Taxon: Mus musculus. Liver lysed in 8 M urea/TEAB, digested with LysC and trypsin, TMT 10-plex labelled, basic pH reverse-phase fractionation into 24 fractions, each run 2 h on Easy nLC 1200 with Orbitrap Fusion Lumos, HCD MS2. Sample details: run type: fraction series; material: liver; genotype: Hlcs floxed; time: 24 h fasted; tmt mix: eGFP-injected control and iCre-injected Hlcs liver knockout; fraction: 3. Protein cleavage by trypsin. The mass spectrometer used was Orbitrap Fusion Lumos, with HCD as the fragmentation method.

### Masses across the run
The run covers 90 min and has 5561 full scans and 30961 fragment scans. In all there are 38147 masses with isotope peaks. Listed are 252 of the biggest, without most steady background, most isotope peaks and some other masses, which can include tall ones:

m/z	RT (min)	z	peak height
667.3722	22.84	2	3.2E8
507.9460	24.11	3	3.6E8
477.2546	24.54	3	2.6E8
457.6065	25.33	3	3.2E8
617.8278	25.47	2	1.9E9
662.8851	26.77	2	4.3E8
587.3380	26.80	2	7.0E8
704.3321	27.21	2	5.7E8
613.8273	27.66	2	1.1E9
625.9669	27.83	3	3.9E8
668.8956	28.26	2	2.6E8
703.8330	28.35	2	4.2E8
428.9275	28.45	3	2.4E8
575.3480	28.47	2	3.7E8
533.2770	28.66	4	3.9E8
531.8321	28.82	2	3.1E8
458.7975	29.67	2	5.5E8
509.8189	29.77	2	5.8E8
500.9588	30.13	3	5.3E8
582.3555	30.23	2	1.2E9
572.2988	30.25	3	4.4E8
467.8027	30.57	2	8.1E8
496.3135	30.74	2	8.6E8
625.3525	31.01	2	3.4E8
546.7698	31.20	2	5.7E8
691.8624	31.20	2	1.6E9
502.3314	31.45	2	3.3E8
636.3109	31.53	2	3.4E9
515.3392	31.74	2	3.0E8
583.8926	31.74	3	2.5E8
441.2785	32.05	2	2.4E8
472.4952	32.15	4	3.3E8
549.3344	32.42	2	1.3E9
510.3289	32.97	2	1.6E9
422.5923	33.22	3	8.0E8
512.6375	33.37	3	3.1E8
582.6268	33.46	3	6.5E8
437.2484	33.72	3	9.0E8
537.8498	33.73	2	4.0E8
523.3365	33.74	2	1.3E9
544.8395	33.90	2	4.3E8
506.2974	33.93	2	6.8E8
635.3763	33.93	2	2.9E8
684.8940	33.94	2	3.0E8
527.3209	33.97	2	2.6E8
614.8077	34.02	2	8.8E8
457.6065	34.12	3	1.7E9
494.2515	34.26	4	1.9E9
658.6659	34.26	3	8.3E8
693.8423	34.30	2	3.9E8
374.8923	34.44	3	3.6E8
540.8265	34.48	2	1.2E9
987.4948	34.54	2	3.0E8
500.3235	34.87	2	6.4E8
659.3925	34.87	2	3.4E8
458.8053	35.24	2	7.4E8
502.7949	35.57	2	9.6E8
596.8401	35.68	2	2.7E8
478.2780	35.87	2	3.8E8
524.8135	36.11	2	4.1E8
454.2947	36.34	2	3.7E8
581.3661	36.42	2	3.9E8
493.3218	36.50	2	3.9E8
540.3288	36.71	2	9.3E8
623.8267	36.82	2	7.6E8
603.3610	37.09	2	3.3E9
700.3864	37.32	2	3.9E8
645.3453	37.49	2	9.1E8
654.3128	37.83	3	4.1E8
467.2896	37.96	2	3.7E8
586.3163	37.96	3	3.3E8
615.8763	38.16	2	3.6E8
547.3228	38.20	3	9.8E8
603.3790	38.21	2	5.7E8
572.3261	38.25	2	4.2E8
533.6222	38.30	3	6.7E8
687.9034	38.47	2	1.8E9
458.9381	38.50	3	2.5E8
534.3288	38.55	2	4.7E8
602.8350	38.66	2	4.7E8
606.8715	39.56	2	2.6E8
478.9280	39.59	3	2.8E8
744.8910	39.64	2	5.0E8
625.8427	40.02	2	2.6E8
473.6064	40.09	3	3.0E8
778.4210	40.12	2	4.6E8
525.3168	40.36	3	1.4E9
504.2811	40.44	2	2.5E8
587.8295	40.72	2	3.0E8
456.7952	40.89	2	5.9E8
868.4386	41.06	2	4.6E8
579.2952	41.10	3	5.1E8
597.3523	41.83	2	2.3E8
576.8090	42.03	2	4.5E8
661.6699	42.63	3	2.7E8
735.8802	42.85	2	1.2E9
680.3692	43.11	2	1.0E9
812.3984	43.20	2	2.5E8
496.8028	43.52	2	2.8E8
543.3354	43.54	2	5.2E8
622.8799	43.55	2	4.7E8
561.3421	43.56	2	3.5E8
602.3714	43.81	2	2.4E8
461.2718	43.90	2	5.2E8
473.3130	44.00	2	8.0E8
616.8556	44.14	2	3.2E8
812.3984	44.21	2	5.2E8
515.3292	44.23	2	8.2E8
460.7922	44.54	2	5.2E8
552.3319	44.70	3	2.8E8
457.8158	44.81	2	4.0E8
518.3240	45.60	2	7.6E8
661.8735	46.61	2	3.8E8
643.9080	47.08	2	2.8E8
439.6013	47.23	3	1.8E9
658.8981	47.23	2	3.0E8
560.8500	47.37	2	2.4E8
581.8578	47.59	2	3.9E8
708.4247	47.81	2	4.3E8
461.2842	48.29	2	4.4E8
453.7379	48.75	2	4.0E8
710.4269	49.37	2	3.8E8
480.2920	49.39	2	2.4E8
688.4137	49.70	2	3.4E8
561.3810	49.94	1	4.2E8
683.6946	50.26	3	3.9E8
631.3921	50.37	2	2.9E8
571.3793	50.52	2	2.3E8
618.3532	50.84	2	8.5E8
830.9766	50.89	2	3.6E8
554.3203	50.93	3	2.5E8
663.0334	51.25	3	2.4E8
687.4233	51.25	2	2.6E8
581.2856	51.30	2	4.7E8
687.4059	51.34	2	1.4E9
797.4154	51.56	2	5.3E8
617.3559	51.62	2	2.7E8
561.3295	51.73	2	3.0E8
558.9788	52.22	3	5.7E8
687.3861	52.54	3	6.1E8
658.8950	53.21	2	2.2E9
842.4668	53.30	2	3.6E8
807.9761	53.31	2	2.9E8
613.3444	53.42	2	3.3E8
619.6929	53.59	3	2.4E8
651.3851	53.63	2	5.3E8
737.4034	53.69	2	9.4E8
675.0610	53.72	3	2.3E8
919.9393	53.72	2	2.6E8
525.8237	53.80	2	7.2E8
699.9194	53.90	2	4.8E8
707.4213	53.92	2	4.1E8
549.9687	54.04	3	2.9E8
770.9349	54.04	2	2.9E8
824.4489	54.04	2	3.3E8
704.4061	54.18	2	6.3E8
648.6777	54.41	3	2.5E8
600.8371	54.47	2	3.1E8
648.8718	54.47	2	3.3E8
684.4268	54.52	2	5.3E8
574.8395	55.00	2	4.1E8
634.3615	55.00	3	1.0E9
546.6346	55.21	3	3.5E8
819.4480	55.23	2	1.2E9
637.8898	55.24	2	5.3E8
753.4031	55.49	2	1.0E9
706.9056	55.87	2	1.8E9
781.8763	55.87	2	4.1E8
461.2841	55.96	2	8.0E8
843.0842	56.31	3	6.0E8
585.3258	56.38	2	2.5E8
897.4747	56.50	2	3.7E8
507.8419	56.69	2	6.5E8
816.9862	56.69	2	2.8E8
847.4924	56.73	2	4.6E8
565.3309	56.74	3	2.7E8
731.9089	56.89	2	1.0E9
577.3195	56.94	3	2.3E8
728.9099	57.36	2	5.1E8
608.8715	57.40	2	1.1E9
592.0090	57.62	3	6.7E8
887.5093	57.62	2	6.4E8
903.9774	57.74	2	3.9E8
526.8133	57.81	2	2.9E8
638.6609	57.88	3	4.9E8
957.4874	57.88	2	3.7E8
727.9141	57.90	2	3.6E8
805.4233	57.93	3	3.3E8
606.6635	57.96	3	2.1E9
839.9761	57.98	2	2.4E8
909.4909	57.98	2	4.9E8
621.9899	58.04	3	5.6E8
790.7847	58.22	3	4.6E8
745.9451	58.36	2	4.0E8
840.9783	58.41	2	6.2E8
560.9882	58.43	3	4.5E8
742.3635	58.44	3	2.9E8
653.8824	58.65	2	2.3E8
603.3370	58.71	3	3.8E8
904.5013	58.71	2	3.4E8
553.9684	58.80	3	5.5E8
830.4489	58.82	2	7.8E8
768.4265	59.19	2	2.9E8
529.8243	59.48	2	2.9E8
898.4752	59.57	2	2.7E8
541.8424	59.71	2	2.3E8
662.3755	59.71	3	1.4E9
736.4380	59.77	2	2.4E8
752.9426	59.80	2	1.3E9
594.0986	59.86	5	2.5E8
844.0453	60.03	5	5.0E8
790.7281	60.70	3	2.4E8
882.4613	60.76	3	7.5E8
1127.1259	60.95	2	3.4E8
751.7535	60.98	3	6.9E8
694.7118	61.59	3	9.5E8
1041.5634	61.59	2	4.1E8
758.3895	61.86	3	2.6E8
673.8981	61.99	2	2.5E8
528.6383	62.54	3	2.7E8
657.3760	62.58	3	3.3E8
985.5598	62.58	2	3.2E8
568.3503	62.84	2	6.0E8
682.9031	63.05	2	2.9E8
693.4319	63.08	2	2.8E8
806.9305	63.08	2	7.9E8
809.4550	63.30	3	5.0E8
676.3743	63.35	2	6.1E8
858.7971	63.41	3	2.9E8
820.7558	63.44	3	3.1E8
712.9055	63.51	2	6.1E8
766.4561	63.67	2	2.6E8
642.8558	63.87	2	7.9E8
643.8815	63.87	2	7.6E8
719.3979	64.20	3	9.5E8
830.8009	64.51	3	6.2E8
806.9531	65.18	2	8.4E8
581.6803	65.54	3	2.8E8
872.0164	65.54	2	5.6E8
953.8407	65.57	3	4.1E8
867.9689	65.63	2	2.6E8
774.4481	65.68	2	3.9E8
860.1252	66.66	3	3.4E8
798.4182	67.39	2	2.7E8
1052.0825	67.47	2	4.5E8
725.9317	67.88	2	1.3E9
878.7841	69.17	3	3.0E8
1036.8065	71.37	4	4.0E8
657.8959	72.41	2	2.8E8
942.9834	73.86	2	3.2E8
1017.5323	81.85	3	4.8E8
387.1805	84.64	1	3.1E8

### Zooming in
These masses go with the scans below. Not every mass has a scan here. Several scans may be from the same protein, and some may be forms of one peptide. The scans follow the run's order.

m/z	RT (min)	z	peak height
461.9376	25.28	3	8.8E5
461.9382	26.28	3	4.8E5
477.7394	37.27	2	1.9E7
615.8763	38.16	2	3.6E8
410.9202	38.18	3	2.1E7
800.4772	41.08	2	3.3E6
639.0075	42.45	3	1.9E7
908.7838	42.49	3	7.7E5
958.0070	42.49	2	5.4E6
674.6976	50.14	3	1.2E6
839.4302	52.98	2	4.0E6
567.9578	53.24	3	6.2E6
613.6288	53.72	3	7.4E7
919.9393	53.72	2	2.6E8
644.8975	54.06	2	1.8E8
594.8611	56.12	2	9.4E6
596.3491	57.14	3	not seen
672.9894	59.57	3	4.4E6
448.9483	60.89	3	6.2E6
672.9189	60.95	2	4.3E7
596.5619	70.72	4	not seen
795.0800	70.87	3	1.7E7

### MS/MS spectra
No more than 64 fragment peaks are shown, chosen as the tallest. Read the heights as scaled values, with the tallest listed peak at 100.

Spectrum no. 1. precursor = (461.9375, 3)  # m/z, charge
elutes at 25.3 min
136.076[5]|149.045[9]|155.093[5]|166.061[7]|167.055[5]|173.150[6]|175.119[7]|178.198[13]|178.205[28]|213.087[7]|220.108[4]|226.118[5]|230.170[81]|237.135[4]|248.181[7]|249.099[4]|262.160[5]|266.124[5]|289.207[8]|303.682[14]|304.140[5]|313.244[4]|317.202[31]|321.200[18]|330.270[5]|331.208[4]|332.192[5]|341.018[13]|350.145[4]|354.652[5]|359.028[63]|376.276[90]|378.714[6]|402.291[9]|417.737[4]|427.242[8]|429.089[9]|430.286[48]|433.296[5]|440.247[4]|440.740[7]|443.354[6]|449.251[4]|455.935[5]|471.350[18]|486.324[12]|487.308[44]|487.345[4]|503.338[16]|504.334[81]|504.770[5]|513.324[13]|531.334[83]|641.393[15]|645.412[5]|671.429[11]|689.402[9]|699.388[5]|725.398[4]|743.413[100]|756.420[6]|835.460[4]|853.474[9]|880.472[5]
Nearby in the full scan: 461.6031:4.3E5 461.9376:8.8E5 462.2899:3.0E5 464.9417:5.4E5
Proposed sequence: (tmt)-SLTPN(deam)HQK(tmt)
Assignment confidence: 0.99
Other candidates: n/a
Peak labels: 376.28 [y1 +K(tmt)], 504.33 [y2 +Q], 641.39 [y3 +H], 321.20 [y3++], 756.42 [y4 +N(deam)], 378.71 [y4++], 853.47 [y5 +P], 427.24 [y5++], 317.20 [b1 +(tmt)-S], 430.29 [b2 +L], 531.33 [b3 +T], 743.41 [b5 +PN(deam)], 880.47 [b6 +H], 440.74 [b6++], 504.77 [b7++ +Q], 486.32 [y2-H2O], 487.31 [y2-NH3], 513.32 [b3-H2O], 725.40 [b5-H2O], 289.21 [a1], 402.29 [a2], 503.34 [a3], 455.94 [precursor-H2O+++], 213.09 [internal PN(deam)], 266.12 [internal HQ], 350.15 [internal PN(deam)H], 230.17 [tag ion]

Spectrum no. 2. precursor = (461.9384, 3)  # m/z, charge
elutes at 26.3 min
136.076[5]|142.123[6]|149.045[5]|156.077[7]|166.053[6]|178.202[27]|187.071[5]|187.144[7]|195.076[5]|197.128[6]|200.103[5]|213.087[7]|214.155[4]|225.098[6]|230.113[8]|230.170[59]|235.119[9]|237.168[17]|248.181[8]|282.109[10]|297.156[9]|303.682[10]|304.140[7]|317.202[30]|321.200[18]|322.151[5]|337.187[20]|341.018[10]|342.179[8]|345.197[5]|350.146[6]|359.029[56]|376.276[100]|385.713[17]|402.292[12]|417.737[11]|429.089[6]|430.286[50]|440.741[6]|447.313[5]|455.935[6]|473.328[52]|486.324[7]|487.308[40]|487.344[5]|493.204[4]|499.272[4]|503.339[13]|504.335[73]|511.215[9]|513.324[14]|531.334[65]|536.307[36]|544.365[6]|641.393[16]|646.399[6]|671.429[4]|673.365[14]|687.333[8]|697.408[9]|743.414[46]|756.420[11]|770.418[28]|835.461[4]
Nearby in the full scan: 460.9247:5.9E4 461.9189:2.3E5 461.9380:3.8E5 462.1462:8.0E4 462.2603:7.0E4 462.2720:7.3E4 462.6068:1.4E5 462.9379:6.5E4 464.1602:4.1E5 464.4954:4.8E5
The same precursor as scan 1. The peaks in common include that scan's b3, b5, b6++, y1, y2, y3, y3++ and y4.
Proposed sequence: (tmt)-SLTPN(deam)HQK(tmt)
Assignment confidence: 0.99
Other candidates: n/a
Peak labels: 376.28 [y1 +K(tmt)], 504.34 [y2 +Q], 641.39 [y3 +H], 321.20 [y3++], 756.42 [y4 +N(deam)], 317.20 [b1 +(tmt)-S], 430.29 [b2 +L], 531.33 [b3 +T], 743.41 [b5 +PN(deam)], 440.74 [b6++ +H], 486.32 [y2-H2O], 487.31 [y2-NH3], 513.32 [b3-H2O], 402.29 [a2], 503.34 [a3], 455.94 [precursor-H2O+++], 213.09 [internal PN(deam)], 350.15 [internal PN(deam)H], 230.17 [tag ion]

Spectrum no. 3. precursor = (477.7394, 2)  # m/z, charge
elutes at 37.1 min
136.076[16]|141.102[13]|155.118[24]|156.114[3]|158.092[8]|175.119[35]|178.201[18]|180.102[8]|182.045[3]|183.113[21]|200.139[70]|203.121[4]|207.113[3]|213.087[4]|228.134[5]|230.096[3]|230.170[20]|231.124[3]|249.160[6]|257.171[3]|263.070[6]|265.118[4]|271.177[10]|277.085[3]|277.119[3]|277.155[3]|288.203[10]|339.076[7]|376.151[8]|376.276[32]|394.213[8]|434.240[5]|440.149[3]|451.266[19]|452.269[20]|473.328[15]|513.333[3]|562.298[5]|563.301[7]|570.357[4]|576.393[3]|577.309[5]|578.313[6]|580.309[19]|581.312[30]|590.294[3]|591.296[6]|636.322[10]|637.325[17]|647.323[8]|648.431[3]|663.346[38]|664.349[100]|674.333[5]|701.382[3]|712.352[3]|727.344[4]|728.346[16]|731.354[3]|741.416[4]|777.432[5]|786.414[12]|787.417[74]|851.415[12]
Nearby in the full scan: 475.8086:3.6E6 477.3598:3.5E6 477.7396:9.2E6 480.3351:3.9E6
Proposed sequence: no confident match

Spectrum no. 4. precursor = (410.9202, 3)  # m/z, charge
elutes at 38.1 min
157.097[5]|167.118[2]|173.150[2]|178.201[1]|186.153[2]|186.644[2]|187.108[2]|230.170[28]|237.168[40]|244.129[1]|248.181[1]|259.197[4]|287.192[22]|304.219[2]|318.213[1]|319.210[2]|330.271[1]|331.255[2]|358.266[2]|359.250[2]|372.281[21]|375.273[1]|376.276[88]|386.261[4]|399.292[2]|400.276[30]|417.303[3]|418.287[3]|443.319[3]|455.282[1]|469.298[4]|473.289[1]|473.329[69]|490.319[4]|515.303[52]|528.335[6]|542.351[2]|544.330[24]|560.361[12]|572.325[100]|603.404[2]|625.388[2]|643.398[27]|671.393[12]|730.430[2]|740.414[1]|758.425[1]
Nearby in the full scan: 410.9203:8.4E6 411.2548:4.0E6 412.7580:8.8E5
Proposed sequence: (tmt)-GIN(deam)GVSPK(tmt)
Assignment confidence: 0.99
Other candidates: n/a
Peak labels: 376.28 [y1 +K(tmt)], 473.33 [y2 +P], 237.17 [y2++], 560.36 [y3 +S], 287.19 [b1 +(tmt)-G], 400.28 [b2 +I], 515.30 [b3 +N(deam)], 572.33 [b4 +G], 671.39 [b5 +V], 758.43 [b6 +S], 358.27 [y1-H2O], 359.25 [y1-NH3], 542.35 [y3-H2O], 740.41 [b6-H2O], 259.20 [a1], 372.28 [a2], 544.33 [a4], 643.40 [a5], 730.43 [a6], 157.10 [internal GV], 187.11 [internal VS], 244.13 [internal GVS], 230.17 [tag ion]

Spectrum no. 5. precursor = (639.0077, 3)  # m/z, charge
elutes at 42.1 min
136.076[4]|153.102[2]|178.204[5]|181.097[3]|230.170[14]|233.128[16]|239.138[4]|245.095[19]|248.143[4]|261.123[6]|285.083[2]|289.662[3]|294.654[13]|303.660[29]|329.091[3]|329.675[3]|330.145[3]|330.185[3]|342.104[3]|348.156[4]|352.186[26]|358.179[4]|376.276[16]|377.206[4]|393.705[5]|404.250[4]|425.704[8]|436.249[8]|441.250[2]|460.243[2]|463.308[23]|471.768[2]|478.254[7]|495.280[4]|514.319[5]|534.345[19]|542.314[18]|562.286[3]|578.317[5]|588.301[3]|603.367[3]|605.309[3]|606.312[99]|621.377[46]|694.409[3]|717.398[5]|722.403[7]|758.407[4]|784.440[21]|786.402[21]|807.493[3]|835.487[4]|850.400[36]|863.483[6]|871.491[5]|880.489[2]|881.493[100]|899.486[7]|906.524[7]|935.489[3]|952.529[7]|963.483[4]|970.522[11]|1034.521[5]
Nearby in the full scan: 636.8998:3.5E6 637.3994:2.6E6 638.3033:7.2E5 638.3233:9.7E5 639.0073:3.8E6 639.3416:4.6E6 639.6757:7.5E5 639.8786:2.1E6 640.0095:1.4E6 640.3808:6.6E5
Proposed sequence: (tmt)-M(ox)TQPM(ox)IAPYSASK(tmt)
Assignment confidence: 0.99
Other candidates: n/a
Peak labels: 376.28 [y1 +K(tmt)], 463.31 [y2 +S], 534.35 [y3 +A], 621.38 [y4 +S], 784.44 [y5 +Y], 881.49 [y6 +P], 441.25 [y6++], 952.53 [y7 +A], 377.21 [b1 +(tmt)-M(ox)], 478.25 [b2 +T], 606.31 [b3 +Q], 850.40 [b5 +PM(ox)], 963.48 [b6 +I], 1034.52 [b7 +A], 603.37 [y4-H2O], 863.48 [y6-H2O], 460.24 [b2-H2O], 542.31 [b3-CH4SO], 588.30 [b3-H2O], 786.40 [b5-CH4SO], 899.49 [b6-CH4SO], 970.52 [b7-CH4SO], 578.32 [a3], 935.49 [a6], 233.13 [internal PY-CO], 245.10 [internal PM(ox)], 261.12 [internal PY], 330.15 [internal PYS-H2O], 348.16 [internal PYS], 358.18 [internal PM(ox)I], 136.08 [Imm-Y], 230.17 [tag ion]

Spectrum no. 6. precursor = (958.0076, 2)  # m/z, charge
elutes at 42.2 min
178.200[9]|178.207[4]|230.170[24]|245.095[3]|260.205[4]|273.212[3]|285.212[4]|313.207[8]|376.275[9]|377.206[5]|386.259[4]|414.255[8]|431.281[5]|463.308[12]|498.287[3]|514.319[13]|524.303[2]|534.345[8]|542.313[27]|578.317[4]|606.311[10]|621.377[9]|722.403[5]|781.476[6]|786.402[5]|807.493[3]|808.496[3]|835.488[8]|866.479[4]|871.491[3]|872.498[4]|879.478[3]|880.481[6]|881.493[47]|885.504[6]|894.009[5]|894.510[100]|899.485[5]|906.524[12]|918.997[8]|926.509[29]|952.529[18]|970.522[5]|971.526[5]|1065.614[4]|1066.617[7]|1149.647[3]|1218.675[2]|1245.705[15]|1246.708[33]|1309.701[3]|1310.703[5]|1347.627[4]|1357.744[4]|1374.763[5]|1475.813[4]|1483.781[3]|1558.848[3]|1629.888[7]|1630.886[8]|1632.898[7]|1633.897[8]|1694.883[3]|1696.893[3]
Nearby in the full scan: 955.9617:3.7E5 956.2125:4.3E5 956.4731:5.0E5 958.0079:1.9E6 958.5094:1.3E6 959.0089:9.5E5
Same neutral mass as scan 5, at another charge and at about the same time. Shared peaks include scan 5's b1, b3, y1, y2, y3, y4, y6 and y7.
Proposed sequence: (tmt)-M(ox)TQPM(ox)IAPYSASK(tmt)
Assignment confidence: 0.99
Other candidates: n/a
Peak labels: 376.28 [y1 +K(tmt)], 463.31 [y2 +S], 534.35 [y3 +A], 621.38 [y4 +S], 881.49 [y6 +PY], 952.53 [y7 +A], 1065.61 [y8 +I], 1309.70 [y10 +PM(ox)], 377.21 [b1 +(tmt)-M(ox)], 606.31 [b3 +TQ], 524.30 [y8-H2O++], 1245.71 [y10-CH4SO], 414.26 [b2-CH4SO], 542.31 [b3-CH4SO], 786.40 [b5-CH4SO], 899.49 [b6-CH4SO], 970.52 [b7-CH4SO], 578.32 [a3], 230.17 [tag ion], 971.53 [b7-CH4SO 13C]

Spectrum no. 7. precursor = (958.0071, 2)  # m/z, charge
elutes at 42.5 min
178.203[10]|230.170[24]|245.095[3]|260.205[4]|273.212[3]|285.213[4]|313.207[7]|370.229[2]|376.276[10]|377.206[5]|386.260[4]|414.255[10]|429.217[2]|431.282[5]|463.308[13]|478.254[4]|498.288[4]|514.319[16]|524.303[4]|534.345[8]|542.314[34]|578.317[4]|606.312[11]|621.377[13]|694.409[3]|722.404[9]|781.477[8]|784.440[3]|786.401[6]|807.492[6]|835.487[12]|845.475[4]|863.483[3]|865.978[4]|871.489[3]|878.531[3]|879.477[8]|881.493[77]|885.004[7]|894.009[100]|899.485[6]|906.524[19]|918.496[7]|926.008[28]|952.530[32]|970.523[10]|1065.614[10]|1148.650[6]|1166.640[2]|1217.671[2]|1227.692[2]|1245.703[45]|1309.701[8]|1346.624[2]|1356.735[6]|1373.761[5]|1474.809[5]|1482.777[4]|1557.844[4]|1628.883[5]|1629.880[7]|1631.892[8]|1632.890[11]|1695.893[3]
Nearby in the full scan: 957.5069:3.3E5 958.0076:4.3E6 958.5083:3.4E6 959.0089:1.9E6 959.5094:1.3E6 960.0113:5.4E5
The same precursor as scan 6 and at about the same time. Recurring here: that scan's y1, y2, y3, y4, y6, y7, y8 and y10.
Proposed sequence: (tmt)-M(ox)TQPM(ox)IAPYSASK(tmt)
Assignment confidence: 0.99
Other candidates: n/a
Peak labels: 376.28 [y1 +K(tmt)], 463.31 [y2 +S], 534.35 [y3 +A], 621.38 [y4 +S], 784.44 [y5 +Y], 881.49 [y6 +P], 952.53 [y7 +A], 1065.61 [y8 +I], 1309.70 [y10 +PM(ox)], 377.21 [b1 +(tmt)-M(ox)], 478.25 [b2 +T], 606.31 [b3 +Q], 863.48 [y6-H2O], 524.30 [y8-H2O++], 1148.65 [y9-CH4SO], 1245.70 [y10-CH4SO], 1373.76 [y11-CH4SO], 1474.81 [y12-CH4SO], 414.26 [b2-CH4SO], 542.31 [b3-CH4SO], 786.40 [b5-CH4SO], 899.49 [b6-CH4SO], 970.52 [b7-CH4SO], 578.32 [a3], 926.01 [precursor-CH4SO++], 429.22 [internal PM(ox)IA], 230.17 [tag ion]

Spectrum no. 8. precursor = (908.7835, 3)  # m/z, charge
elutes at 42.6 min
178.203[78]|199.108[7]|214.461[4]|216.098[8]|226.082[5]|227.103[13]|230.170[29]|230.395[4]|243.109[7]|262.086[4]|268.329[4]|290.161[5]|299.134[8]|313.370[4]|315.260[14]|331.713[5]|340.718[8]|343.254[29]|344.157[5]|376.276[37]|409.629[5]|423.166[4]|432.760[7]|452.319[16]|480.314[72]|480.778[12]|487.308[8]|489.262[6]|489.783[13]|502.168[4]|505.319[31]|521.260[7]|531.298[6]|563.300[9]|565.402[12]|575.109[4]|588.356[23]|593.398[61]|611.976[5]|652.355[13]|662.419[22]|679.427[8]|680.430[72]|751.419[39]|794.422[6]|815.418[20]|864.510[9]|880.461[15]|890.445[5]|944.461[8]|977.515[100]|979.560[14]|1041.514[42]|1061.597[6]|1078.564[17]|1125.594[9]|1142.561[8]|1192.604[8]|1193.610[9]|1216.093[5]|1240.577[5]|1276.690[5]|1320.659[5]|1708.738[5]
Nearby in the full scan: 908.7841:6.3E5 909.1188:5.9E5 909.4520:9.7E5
Proposed sequence: (tmt)-LHISPSNM(ox)TNQNTPEYM(ox)EK(tmt)
Assignment confidence: 0.99
Other candidates: n/a
Peak labels: 376.28 [y1 +K(tmt)], 505.32 [y2 +E], 652.36 [y3 +M(ox)], 815.42 [y4 +Y], 944.46 [y5 +E], 1041.51 [y6 +P], 521.26 [y6++], 1142.56 [y7 +T], 343.25 [b1 +(tmt)-L], 480.31 [b2 +H], 593.40 [b3 +I], 680.43 [b4 +S], 340.72 [b4++], 864.51 [b6 +PS], 432.76 [b6++], 489.78 [b7++ +N], 1125.59 [b8 +M(ox)], 563.30 [b8++], 487.31 [y2-H2O], 588.36 [y3-CH4SO], 751.42 [y4-CH4SO], 880.46 [y5-CH4SO], 977.52 [y6-CH4SO], 489.26 [y6-CH4SO++], 1078.56 [y7-CH4SO], 1192.60 [y8-CH4SO], 1320.66 [y9-CH4SO], 662.42 [b4-H2O], 331.71 [b4-H2O++], 480.78 [b7-H2O++], 1061.60 [b8-CH4SO], 1276.69 [b10-CH4SO], 315.26 [a1], 452.32 [a2], 565.40 [a3], 199.11 [internal TP], 216.10 [internal TN], 227.10 [internal PE], 243.11 [internal NQ], 262.09 [internal NM(ox)], 299.13 [internal PSN], 344.16 [internal TNQ], 230.17 [tag ion], 1193.61 [y8-CH4SO 13C]

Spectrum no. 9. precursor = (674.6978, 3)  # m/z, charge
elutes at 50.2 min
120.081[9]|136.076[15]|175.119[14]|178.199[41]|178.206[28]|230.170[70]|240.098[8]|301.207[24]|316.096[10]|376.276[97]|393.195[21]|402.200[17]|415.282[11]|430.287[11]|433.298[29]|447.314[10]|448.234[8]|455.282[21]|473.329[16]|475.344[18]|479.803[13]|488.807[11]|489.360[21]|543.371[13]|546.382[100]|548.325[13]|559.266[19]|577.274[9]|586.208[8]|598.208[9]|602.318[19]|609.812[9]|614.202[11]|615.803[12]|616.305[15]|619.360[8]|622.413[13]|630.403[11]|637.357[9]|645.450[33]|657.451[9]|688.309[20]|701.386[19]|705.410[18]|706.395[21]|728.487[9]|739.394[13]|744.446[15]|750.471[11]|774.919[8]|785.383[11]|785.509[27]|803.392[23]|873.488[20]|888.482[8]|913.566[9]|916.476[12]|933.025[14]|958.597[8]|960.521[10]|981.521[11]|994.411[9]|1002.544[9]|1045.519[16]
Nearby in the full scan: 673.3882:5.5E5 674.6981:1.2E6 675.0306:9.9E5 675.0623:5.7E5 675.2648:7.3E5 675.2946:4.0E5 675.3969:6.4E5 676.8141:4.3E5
Proposed sequence: (tmt)-APGM(ox)NSLEQGM(ox)VGLK(tmt)
Assignment confidence: 0.99
Other candidates: n/a
Peak labels: 376.28 [y1 +K(tmt)], 489.36 [y2 +L], 546.38 [y3 +G], 645.45 [y4 +V], 301.21 [b1 +(tmt)-A], 455.28 [b3 +PG], 602.32 [b4 +M(ox)], 803.39 [b6 +NS], 916.48 [b7 +L], 1045.52 [b8 +E], 728.49 [y5-CH4SO], 785.51 [y6-CH4SO], 913.57 [y7-CH4SO], 739.39 [b6-CH4SO], 785.38 [b6-H2O], 981.52 [b8-CH4SO], 888.48 [a7], 230.17 [tag ion]

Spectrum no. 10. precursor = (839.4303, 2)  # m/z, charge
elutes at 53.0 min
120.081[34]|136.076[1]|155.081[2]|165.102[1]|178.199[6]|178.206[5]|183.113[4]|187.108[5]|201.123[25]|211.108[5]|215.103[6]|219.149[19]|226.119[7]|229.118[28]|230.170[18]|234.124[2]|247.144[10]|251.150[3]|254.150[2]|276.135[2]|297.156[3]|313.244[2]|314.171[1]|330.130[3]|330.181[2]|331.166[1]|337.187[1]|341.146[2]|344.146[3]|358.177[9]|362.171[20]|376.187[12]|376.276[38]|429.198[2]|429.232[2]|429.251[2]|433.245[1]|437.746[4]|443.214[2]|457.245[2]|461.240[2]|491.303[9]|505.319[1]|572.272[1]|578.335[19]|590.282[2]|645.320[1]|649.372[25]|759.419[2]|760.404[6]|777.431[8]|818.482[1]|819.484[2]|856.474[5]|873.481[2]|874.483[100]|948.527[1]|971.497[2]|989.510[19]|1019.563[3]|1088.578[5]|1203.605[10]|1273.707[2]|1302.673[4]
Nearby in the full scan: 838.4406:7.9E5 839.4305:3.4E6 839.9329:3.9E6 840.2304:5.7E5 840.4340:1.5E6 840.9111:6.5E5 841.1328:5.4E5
Proposed sequence: EVFVDVDPQASDK(tmt)
Assignment confidence: 0.99
Other candidates: n/a
Peak labels: 376.28 [y1 +K(tmt)], 491.30 [y2 +D], 578.34 [y3 +S], 649.37 [y4 +A], 777.43 [y5 +Q], 874.48 [y6 +P], 437.75 [y6++], 989.51 [y7 +D], 1088.58 [y8 +V], 1203.61 [y9 +D], 1302.67 [y10 +V], 229.12 [b2 +EV], 376.19 [b3 +F], 590.28 [b5 +VD], 759.42 [y5-H2O], 760.40 [y5-NH3], 856.47 [y6-H2O], 429.23 [y6-NH3++], 971.50 [y7-H2O], 211.11 [b2-H2O], 358.18 [b3-H2O], 457.25 [b4-H2O], 572.27 [b5-H2O], 201.12 [a2], 187.11 [internal VD-CO], 215.10 [internal VD], 219.15 [internal VF-CO], 226.12 [internal PQ], 247.14 [internal VF], 297.16 [internal PQA], 314.17 [internal VDV], 330.13 [internal DVD], 341.15 [internal DPQ], 362.17 [internal FVD], 429.20 [internal VDVD], 461.24 [internal VFVD], 120.08 [Imm-F], 230.17 [tag ion]

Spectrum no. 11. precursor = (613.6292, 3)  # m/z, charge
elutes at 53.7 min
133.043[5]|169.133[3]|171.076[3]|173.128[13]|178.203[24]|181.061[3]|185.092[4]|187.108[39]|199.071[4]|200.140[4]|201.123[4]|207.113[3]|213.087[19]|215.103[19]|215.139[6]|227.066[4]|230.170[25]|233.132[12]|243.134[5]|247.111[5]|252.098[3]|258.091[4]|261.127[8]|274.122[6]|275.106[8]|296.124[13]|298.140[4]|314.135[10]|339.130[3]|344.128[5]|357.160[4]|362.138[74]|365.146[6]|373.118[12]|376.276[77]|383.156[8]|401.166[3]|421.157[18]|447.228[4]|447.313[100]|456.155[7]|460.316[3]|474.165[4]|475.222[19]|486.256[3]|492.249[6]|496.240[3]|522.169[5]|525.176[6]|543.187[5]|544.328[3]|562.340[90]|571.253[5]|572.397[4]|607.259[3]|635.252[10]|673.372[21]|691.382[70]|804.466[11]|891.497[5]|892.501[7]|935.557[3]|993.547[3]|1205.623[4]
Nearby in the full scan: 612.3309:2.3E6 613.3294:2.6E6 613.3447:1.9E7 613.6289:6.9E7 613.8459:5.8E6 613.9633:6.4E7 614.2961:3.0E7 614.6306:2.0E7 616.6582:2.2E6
Proposed sequence: DVM(ox)IC(cam)PDTSLEDAK(tmt)
Assignment confidence: 0.99
Other candidates: n/a
Peak labels: 376.28 [y1 +K(tmt)], 447.31 [y2 +A], 562.34 [y3 +D], 691.38 [y4 +E], 804.47 [y5 +L], 891.50 [y6 +S], 215.10 [b2 +DV], 362.14 [b3 +M(ox)], 475.22 [b4 +I], 635.25 [b5 +C(cam)], 544.33 [y3-H2O], 673.37 [y4-H2O], 298.14 [b3-CH4SO], 344.13 [b3-H2O], 571.25 [b5-CH4SO], 187.11 [a2], 447.23 [a4], 607.26 [a5], 173.13 [internal SL-CO], 185.09 [internal PD-CO], 201.12 [internal SL], 213.09 [internal PD], 215.14 [internal LE-CO], 233.13 [internal M(ox)I-CO], 243.13 [internal LE], 247.11 [internal VM(ox)], 258.09 [internal C(cam)P], 261.13 [internal M(ox)I], 274.12 [internal IC(cam)], 296.12 [internal PDT-H2O], 314.14 [internal PDT], 373.12 [internal C(cam)PD], 401.17 [internal PDTS], 421.16 [internal M(ox)IC(cam)], 474.17 [internal C(cam)PDT], 133.04 [Imm-C(cam)], 230.17 [tag ion]

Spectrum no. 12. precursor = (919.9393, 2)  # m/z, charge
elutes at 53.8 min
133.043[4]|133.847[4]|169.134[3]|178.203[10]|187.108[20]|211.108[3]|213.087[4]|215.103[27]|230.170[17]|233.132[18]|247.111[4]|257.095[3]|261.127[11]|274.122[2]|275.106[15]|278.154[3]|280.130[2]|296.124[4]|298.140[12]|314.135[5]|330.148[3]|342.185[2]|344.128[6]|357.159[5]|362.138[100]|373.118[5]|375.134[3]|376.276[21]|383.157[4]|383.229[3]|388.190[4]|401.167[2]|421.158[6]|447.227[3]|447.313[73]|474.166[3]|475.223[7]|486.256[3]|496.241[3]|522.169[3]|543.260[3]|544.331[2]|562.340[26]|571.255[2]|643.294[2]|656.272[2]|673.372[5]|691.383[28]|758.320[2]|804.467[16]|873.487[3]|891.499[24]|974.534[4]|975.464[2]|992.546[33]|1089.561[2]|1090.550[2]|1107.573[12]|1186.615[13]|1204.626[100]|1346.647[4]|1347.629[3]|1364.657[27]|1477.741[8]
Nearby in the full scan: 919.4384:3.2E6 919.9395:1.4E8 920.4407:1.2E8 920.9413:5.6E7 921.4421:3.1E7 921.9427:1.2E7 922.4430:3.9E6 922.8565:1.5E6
The same neutral mass as scan 11, in a different charge state and at about the same time. Shared peaks include scan 11's b3, b4, y1, y2, y3, y4, y5 and y6.
Proposed sequence: DVM(ox)IC(cam)PDTSLEDAK(tmt)
Assignment confidence: 0.99
Other candidates: n/a
Peak labels: 376.28 [y1 +K(tmt)], 447.31 [y2 +A], 562.34 [y3 +D], 691.38 [y4 +E], 804.47 [y5 +L], 891.50 [y6 +S], 992.55 [y7 +T], 1107.57 [y8 +D], 1204.63 [y9 +P], 1364.66 [y10 +C(cam)], 1477.74 [y11 +I], 215.10 [b2 +DV], 362.14 [b3 +M(ox)], 475.22 [b4 +I], 544.33 [y3-H2O], 673.37 [y4-H2O], 873.49 [y6-H2O], 974.53 [y7-H2O], 1089.56 [y8-H2O], 1090.55 [y8-NH3], 1186.62 [y9-H2O], 1346.65 [y10-H2O], 1347.63 [y10-NH3], 298.14 [b3-CH4SO], 344.13 [b3-H2O], 571.26 [b5-CH4SO], 187.11 [a2], 447.23 [a4], 213.09 [internal PD], 233.13 [internal M(ox)I-CO], 247.11 [internal VM(ox)], 261.13 [internal M(ox)I], 274.12 [internal IC(cam)], 296.12 [internal PDT-H2O], 314.14 [internal PDT], 373.12 [internal C(cam)PD], 401.17 [internal PDTS], 421.16 [internal M(ox)IC(cam)], 474.17 [internal C(cam)PDT], 643.29 [internal PDTSLE], 133.04 [Imm-C(cam)], 230.17 [tag ion]

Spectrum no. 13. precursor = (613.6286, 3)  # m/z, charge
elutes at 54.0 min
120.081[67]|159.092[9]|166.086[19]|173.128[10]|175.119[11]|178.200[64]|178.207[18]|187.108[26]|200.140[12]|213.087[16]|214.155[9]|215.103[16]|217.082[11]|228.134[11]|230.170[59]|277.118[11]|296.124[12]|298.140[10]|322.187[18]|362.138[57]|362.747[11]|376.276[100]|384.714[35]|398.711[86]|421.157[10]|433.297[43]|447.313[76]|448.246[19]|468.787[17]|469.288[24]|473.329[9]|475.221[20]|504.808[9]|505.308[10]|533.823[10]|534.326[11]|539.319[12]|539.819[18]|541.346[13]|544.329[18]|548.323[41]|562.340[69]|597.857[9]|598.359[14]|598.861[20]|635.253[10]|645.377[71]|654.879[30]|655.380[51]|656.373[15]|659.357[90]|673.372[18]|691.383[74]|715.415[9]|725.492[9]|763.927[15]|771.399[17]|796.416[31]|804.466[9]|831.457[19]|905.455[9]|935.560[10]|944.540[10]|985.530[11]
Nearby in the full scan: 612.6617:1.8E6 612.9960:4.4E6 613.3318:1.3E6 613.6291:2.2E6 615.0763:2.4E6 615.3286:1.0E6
The same neutral mass as scan 12, at another charge and at about the same time. The peaks in common include that scan's b2, b3, b4, y1, y2, y3, y4 and y5.
Proposed sequence: DVM(ox)IC(cam)PDTSLEDAK(tmt)
Assignment confidence: 0.99
Other candidates: n/a
Peak labels: 376.28 [y1 +K(tmt)], 447.31 [y2 +A], 562.34 [y3 +D], 691.38 [y4 +E], 804.47 [y5 +L], 215.10 [b2 +DV], 362.14 [b3 +M(ox)], 475.22 [b4 +I], 635.25 [b5 +C(cam)], 544.33 [y3-H2O], 673.37 [y4-H2O], 298.14 [b3-CH4SO], 187.11 [a2], 421.16 [internal M(ox)IC(cam)], 230.17 [tag ion]

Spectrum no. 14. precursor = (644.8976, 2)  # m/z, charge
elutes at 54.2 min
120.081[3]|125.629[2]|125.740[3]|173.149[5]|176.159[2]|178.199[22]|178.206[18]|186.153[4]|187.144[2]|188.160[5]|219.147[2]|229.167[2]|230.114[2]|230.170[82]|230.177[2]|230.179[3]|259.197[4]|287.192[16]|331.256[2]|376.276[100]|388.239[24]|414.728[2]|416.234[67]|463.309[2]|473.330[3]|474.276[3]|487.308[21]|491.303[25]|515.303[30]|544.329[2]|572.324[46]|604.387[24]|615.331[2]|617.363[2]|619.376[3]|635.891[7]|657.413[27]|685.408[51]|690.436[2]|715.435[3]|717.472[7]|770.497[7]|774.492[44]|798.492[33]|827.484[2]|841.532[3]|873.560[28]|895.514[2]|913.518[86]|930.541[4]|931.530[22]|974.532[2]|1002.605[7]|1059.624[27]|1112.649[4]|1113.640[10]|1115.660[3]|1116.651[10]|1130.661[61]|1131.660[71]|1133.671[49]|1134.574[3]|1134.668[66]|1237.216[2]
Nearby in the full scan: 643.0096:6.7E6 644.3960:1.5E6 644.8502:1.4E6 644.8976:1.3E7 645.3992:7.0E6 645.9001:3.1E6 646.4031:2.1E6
Proposed sequence: (tmt)-GEVGLLDK(tmt)
Assignment confidence: 0.99
Other candidates: n/a
Peak labels: 376.28 [y1 +K(tmt)], 491.30 [y2 +D], 604.39 [y3 +L], 717.47 [y4 +L], 774.49 [y5 +G], 873.56 [y6 +V], 1002.61 [y7 +E], 287.19 [b1 +(tmt)-G], 416.23 [b2 +E], 515.30 [b3 +V], 572.32 [b4 +G], 685.41 [b5 +L], 798.49 [b6 +L], 913.52 [b7 +D], 474.28 [y2-NH3], 895.51 [b7-H2O], 259.20 [a1], 388.24 [a2], 487.31 [a3], 544.33 [a4], 657.41 [a5], 770.50 [a6], 635.89 [precursor-H2O++], 230.17 [tag ion]

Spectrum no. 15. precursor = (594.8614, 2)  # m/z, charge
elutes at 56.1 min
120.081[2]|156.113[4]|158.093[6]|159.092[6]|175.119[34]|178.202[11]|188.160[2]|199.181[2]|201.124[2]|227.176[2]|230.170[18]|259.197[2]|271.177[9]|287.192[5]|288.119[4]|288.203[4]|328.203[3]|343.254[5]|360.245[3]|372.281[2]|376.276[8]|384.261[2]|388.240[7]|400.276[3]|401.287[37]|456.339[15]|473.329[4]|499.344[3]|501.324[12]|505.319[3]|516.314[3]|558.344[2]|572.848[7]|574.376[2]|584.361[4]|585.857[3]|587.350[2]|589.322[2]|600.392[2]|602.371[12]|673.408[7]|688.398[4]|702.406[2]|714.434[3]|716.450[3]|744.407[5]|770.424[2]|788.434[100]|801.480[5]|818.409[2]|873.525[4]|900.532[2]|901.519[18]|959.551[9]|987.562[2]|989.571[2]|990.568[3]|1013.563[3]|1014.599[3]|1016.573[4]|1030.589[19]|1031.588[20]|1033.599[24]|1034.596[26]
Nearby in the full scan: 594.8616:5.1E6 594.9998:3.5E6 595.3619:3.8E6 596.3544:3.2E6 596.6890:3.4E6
Proposed sequence: (tmt)-GTLTADILR
Assignment confidence: 0.99
Other candidates: n/a
Peak labels: 175.12 [y1 +R], 288.20 [y2 +L], 401.29 [y3 +I], 516.31 [y4 +D], 587.35 [y5 +A], 688.40 [y6 +T], 801.48 [y7 +L], 287.19 [b1 +(tmt)-G], 388.24 [b2 +T], 501.32 [b3 +L], 602.37 [b4 +T], 673.41 [b5 +A], 788.43 [b6 +D], 901.52 [b7 +I], 1014.60 [b8 +L], 158.09 [y1-NH3], 271.18 [y2-NH3], 384.26 [y3-NH3], 584.36 [b4-H2O], 770.42 [b6-H2O], 259.20 [a1], 360.25 [a2], 473.33 [a3], 574.38 [a4], 873.53 [a7], 585.86 [precursor-H2O++], 199.18 [internal IL-CO], 227.18 [internal IL], 288.12 [internal TAD], 230.17 [tag ion]

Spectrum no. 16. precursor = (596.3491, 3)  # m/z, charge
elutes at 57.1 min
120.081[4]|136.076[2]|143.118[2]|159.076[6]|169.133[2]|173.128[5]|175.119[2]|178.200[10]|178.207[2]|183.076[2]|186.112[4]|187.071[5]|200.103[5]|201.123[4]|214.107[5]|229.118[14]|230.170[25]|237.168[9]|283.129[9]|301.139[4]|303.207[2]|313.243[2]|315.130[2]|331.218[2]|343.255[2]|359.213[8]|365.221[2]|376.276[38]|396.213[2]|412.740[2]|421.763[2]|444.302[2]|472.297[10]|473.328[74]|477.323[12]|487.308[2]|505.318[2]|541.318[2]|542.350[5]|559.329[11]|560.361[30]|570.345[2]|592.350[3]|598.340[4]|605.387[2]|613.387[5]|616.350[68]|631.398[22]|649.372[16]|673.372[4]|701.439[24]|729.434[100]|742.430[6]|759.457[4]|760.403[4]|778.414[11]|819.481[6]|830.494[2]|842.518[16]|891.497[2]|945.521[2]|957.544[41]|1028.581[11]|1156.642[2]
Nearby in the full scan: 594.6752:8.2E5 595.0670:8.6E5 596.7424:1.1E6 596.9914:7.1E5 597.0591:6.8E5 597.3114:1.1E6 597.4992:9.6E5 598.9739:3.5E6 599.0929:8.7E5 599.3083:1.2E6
Proposed sequence: (tmt)-EISGIIN(deam)AQASPK(tmt)
Assignment confidence: 0.99
Other candidates: n/a
Peak labels: 376.28 [y1 +K(tmt)], 473.33 [y2 +P], 237.17 [y2++], 560.36 [y3 +S], 631.40 [y4 +A], 759.46 [y5 +Q], 830.49 [y6 +A], 945.52 [y7 +N(deam)], 359.21 [b1 +(tmt)-E], 472.30 [b2 +I], 559.33 [b3 +S], 616.35 [b4 +G], 729.43 [b5 +I], 842.52 [b6 +I], 957.54 [b7 +N(deam)], 1028.58 [b8 +A], 1156.64 [b9 +Q], 542.35 [y3-H2O], 613.39 [y4-H2O], 742.43 [y5-NH3], 649.37 [y11-H2O++], 541.32 [b3-H2O], 598.34 [b4-H2O], 331.22 [a1], 444.30 [a2], 701.44 [a5], 159.08 [internal AS], 173.13 [internal IS-CO], 187.07 [internal N(deam)A], 200.10 [internal AQ], 201.12 [internal IS], 229.12 [internal IN(deam)], 315.13 [internal N(deam)AQ], 230.17 [tag ion]

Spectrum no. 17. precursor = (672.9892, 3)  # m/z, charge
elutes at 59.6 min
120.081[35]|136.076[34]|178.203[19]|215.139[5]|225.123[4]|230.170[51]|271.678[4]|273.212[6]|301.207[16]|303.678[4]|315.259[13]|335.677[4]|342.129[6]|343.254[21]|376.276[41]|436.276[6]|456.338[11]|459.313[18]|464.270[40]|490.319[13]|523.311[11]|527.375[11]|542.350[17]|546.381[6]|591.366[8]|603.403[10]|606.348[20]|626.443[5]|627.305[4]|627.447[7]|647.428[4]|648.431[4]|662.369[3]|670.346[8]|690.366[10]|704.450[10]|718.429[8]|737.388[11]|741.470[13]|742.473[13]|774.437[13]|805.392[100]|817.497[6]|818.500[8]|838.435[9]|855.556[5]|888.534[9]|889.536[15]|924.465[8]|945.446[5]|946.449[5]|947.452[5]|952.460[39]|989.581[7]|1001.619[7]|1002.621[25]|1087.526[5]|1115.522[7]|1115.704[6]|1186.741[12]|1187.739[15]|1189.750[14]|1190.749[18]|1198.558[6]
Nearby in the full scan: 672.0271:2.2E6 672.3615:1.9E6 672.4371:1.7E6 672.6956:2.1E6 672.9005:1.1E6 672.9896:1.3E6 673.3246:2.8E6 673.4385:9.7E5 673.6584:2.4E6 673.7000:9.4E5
Proposed sequence: (tmt)-AYPEDFYTMM(ox)M(ox)K(tmt)
Assignment confidence: 0.98
Other candidates: n/a
Peak labels: 376.28 [y1 +K(tmt)], 523.31 [y2 +M(ox)], 670.35 [y3 +M(ox)], 335.68 [y3++], 301.21 [b1 +(tmt)-A], 464.27 [b2 +Y], 690.37 [b4 +PE], 805.39 [b5 +D], 952.46 [b6 +F], 1115.52 [b7 +Y], 459.31 [y2-CH4SO], 606.35 [y3-CH4SO], 303.68 [y3-CH4SO++], 737.39 [y4-CH4SO], 838.44 [y5-CH4SO], 1198.56 [b8-H2O], 273.21 [a1], 436.28 [a2], 662.37 [a4], 924.47 [a6], 1087.53 [a7], 342.13 [internal PED], 120.08 [Imm-F], 136.08 [Imm-Y], 230.17 [tag ion]

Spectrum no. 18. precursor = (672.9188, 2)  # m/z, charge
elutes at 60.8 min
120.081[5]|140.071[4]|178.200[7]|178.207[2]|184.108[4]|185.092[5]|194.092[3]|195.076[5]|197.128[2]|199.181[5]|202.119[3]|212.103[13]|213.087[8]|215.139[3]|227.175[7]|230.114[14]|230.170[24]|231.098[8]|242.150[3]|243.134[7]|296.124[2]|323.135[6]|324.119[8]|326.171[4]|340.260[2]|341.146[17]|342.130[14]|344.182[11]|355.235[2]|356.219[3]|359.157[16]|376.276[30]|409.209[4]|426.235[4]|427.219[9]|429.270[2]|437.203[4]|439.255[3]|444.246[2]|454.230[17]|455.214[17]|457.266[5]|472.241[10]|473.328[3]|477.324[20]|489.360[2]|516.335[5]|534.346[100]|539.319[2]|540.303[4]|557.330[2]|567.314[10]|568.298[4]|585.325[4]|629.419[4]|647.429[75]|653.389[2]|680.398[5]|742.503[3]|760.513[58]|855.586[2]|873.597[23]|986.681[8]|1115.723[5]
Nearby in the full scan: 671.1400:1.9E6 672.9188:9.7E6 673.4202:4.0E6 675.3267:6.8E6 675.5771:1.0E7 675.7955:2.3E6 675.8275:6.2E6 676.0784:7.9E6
Proposed sequence: QTELLLLGTK(tmt)
Assignment confidence: 0.99
Other candidates: n/a
Peak labels: 376.28 [y1 +K(tmt)], 477.32 [y2 +T], 534.35 [y3 +G], 647.43 [y4 +L], 760.51 [y5 +L], 873.60 [y6 +L], 986.68 [y7 +L], 1115.72 [y8 +E], 230.11 [b2 +QT], 359.16 [b3 +E], 472.24 [b4 +L], 585.33 [b5 +L], 516.34 [y3-H2O], 629.42 [y4-H2O], 742.50 [y5-H2O], 855.59 [y6-H2O], 212.10 [b2-H2O], 213.09 [b2-NH3], 341.15 [b3-H2O], 342.13 [b3-NH3], 454.23 [b4-H2O], 455.21 [b4-NH3], 567.31 [b5-H2O], 568.30 [b5-NH3], 680.40 [b6-H2O], 202.12 [a2], 444.25 [a4], 557.33 [a5], 199.18 [internal LL-CO], 215.14 [internal EL-CO], 227.18 [internal LL], 231.10 [internal TE], 243.13 [internal EL], 326.17 [internal TEL-H2O], 340.26 [internal LLL], 344.18 [internal TEL], 356.22 [internal ELL], 457.27 [internal TELL], 230.17 [tag ion]

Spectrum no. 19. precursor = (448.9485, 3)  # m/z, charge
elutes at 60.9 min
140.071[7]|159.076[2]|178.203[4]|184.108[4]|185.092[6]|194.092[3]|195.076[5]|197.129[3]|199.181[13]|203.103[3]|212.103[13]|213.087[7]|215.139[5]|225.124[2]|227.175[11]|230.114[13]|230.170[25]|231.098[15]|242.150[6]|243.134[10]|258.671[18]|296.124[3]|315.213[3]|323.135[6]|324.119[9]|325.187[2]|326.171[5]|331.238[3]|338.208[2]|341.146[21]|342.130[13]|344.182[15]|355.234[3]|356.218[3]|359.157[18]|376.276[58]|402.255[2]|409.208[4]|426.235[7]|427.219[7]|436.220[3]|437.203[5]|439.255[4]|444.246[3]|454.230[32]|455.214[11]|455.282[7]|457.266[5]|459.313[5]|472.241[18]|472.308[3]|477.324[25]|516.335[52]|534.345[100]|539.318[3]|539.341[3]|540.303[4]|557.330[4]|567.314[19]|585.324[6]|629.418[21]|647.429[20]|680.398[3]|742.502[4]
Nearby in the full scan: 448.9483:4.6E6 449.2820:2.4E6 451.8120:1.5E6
Same neutral mass as scan 18, at another charge and at about the same time. Shared peaks include scan 18's b2, b3, b4, b5, y1, y2, y3 and y4.
Proposed sequence: QTELLLLGTK(tmt)
Assignment confidence: 0.99
Other candidates: n/a
Peak labels: 376.28 [y1 +K(tmt)], 477.32 [y2 +T], 534.35 [y3 +G], 647.43 [y4 +L], 230.11 [b2 +QT], 359.16 [b3 +E], 472.24 [b4 +L], 585.32 [b5 +L], 459.31 [y2-H2O], 516.34 [y3-H2O], 258.67 [y3-H2O++], 629.42 [y4-H2O], 315.21 [y4-H2O++], 742.50 [y5-H2O], 212.10 [b2-H2O], 213.09 [b2-NH3], 341.15 [b3-H2O], 342.13 [b3-NH3], 454.23 [b4-H2O], 455.21 [b4-NH3], 567.31 [b5-H2O], 680.40 [b6-H2O], 444.25 [a4], 557.33 [a5], 159.08 [internal GT], 199.18 [internal LL-CO], 203.10 [internal TE-CO], 215.14 [internal EL-CO], 225.12 [internal EL-H2O], 227.18 [internal LL], 231.10 [internal TE], 243.13 [internal EL], 326.17 [internal TEL-H2O], 338.21 [internal ELL-H2O], 344.18 [internal TEL], 356.22 [internal ELL], 457.27 [internal TELL], 230.17 [tag ion]

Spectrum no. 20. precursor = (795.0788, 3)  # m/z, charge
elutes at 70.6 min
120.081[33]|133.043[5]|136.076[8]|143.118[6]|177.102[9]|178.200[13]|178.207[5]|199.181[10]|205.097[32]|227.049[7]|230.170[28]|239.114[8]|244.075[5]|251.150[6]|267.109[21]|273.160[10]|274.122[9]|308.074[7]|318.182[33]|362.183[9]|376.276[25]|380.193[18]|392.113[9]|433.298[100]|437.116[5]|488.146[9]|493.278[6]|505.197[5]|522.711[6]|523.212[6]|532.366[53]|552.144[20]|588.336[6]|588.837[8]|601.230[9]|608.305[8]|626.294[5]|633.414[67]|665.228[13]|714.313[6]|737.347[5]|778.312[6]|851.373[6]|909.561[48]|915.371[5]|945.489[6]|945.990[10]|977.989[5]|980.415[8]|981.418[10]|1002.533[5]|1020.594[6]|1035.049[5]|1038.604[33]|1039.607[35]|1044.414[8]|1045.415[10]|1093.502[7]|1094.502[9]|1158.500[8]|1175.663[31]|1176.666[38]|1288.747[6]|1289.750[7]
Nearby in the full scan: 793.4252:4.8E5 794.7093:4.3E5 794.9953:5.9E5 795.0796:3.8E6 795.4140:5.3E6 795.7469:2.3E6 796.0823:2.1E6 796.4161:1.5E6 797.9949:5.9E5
Proposed sequence: FGIIC(cam)M(ox)EDLIHEIYTVGK(tmt)
Assignment confidence: 0.99
Other candidates: n/a
Peak labels: 376.28 [y1 +K(tmt)], 433.30 [y2 +G], 532.37 [y3 +V], 633.41 [y4 +T], 909.56 [y6 +IY], 1038.60 [y7 +E], 1175.66 [y8 +H], 588.34 [y8++], 1288.75 [y9 +I], 205.10 [b2 +FG], 318.18 [b3 +I], 1020.59 [y7-H2O], 177.10 [a2], 239.11 [internal HE-CO], 251.15 [internal IH], 267.11 [internal HE], 274.12 [internal IC(cam)], 308.07 [internal C(cam)M(ox)], 362.18 [internal IHE-H2O], 380.19 [internal IHE], 392.11 [internal M(ox)ED], 437.12 [internal C(cam)M(ox)E], 493.28 [internal LIHE], 505.20 [internal M(ox)EDL], 552.14 [internal C(cam)M(ox)ED], 120.08 [Imm-F], 133.04 [Imm-C(cam)], 136.08 [Imm-Y], 230.17 [tag ion], 588.84 [y8++ 13C], 1039.61 [y7 13C], 1176.67 [y8 13C], 1289.75 [y9 13C]

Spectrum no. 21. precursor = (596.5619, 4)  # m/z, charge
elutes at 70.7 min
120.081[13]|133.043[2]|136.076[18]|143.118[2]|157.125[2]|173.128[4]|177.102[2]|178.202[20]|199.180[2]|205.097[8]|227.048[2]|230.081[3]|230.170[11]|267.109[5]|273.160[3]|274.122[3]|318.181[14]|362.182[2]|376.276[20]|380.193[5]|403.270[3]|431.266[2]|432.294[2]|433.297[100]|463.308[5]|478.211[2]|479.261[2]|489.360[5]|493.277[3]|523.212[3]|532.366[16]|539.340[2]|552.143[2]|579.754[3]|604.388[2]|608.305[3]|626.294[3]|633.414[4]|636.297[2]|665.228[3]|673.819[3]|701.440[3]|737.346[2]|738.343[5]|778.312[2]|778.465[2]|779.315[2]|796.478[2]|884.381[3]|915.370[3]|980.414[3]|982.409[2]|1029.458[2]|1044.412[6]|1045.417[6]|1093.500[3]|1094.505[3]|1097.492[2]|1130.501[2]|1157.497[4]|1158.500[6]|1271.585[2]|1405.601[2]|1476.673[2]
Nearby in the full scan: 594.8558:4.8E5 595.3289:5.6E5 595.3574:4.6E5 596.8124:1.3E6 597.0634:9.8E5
The same neutral mass as scan 20, in a different charge state and at about the same time. Shared peaks include scan 20's b2, b3, y1, y2, y3 and y4.
Proposed sequence: FGIIC(cam)M(ox)EDLIHEIYTVGK(tmt)
Assignment confidence: 0.99
Other candidates: n/a
Peak labels: 376.28 [y1 +K(tmt)], 433.30 [y2 +G], 532.37 [y3 +V], 633.41 [y4 +T], 796.48 [y5 +Y], 205.10 [b2 +FG], 318.18 [b3 +I], 431.27 [b4 +I], 982.41 [b8], 778.47 [y5-H2O], 177.10 [a2], 403.27 [a4], 267.11 [internal HE], 274.12 [internal IC(cam)], 362.18 [internal IHE-H2O], 380.19 [internal IHE], 479.26 [internal DLIH], 493.28 [internal LIHE], 552.14 [internal C(cam)M(ox)ED], 120.08 [Imm-F], 133.04 [Imm-C(cam)], 136.08 [Imm-Y], 230.17 [tag ion]

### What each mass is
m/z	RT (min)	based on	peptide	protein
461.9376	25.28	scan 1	(tmt)-SLTPN(deam)HQK(tmt)	Cavin2
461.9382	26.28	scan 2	(tmt)-SLTPN(deam)HQK(tmt)	Cavin2
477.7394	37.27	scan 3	unknown	-
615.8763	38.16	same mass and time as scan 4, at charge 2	(tmt)-GIN(deam)GVSPK(tmt)	Rpl7
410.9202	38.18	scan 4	(tmt)-GIN(deam)GVSPK(tmt)	Rpl7
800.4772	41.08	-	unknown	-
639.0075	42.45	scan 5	(tmt)-M(ox)TQPM(ox)IAPYSASK(tmt)	Hsd11b1
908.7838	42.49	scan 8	(tmt)-LHISPSNM(ox)TNQNTPEYM(ox)EK(tmt)	Hdac2
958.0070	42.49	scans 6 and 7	(tmt)-M(ox)TQPM(ox)IAPYSASK(tmt)	Hsd11b1
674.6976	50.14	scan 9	(tmt)-APGM(ox)NSLEQGM(ox)VGLK(tmt)	Ythdf1
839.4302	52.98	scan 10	EVFVDVDPQASDK(tmt)	Ndufaf7
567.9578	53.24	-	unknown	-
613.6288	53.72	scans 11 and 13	DVM(ox)IC(cam)PDTSLEDAK(tmt)	Park7
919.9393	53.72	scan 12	DVM(ox)IC(cam)PDTSLEDAK(tmt)	Park7
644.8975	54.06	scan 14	(tmt)-GEVGLLDK(tmt)	Pipox
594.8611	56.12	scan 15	(tmt)-GTLTADILR	Ndufaf7
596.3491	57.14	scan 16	(tmt)-EISGIIN(deam)AQASPK(tmt)	Hsd11b1
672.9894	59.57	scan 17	(tmt)-AYPEDFYTMM(ox)M(ox)K(tmt)	Pipox
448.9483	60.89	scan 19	QTELLLLGTK(tmt)	Pipox
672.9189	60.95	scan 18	QTELLLLGTK(tmt)	Pipox
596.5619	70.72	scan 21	FGIIC(cam)M(ox)EDLIHEIYTVGK(tmt)	Rpl7
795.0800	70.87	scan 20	FGIIC(cam)M(ox)EDLIHEIYTVGK(tmt)	Rpl7

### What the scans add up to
- Scans 4, 20 and 21: 2 peptides of Large ribosomal subunit protein uL30 (Rpl7, P14148). These scans cover residues 119-126 and 204-221 of its 270 residues.
- Scans 5, 6, 7 and 16: 2 peptides of 11-beta-hydroxysteroid dehydrogenase 1 (Hsd11b1, P50172). These scans cover residues 175-187 and 226-238 of its 292 residues.
- Scans 10 and 15: 2 peptides of Protein arginine methyltransferase NDUFAF7, mitochondrial (Ndufaf7, Q9CWG8). These scans cover residues 123-131 and 230-242 of its 436 residues.
- Scans 14, 17, 18 and 19: 3 peptides of Peroxisomal sarcosine oxidase (Pipox, Q9D826). These scans cover residues 58-69, 89-98 and 137-144 of its 390 residues.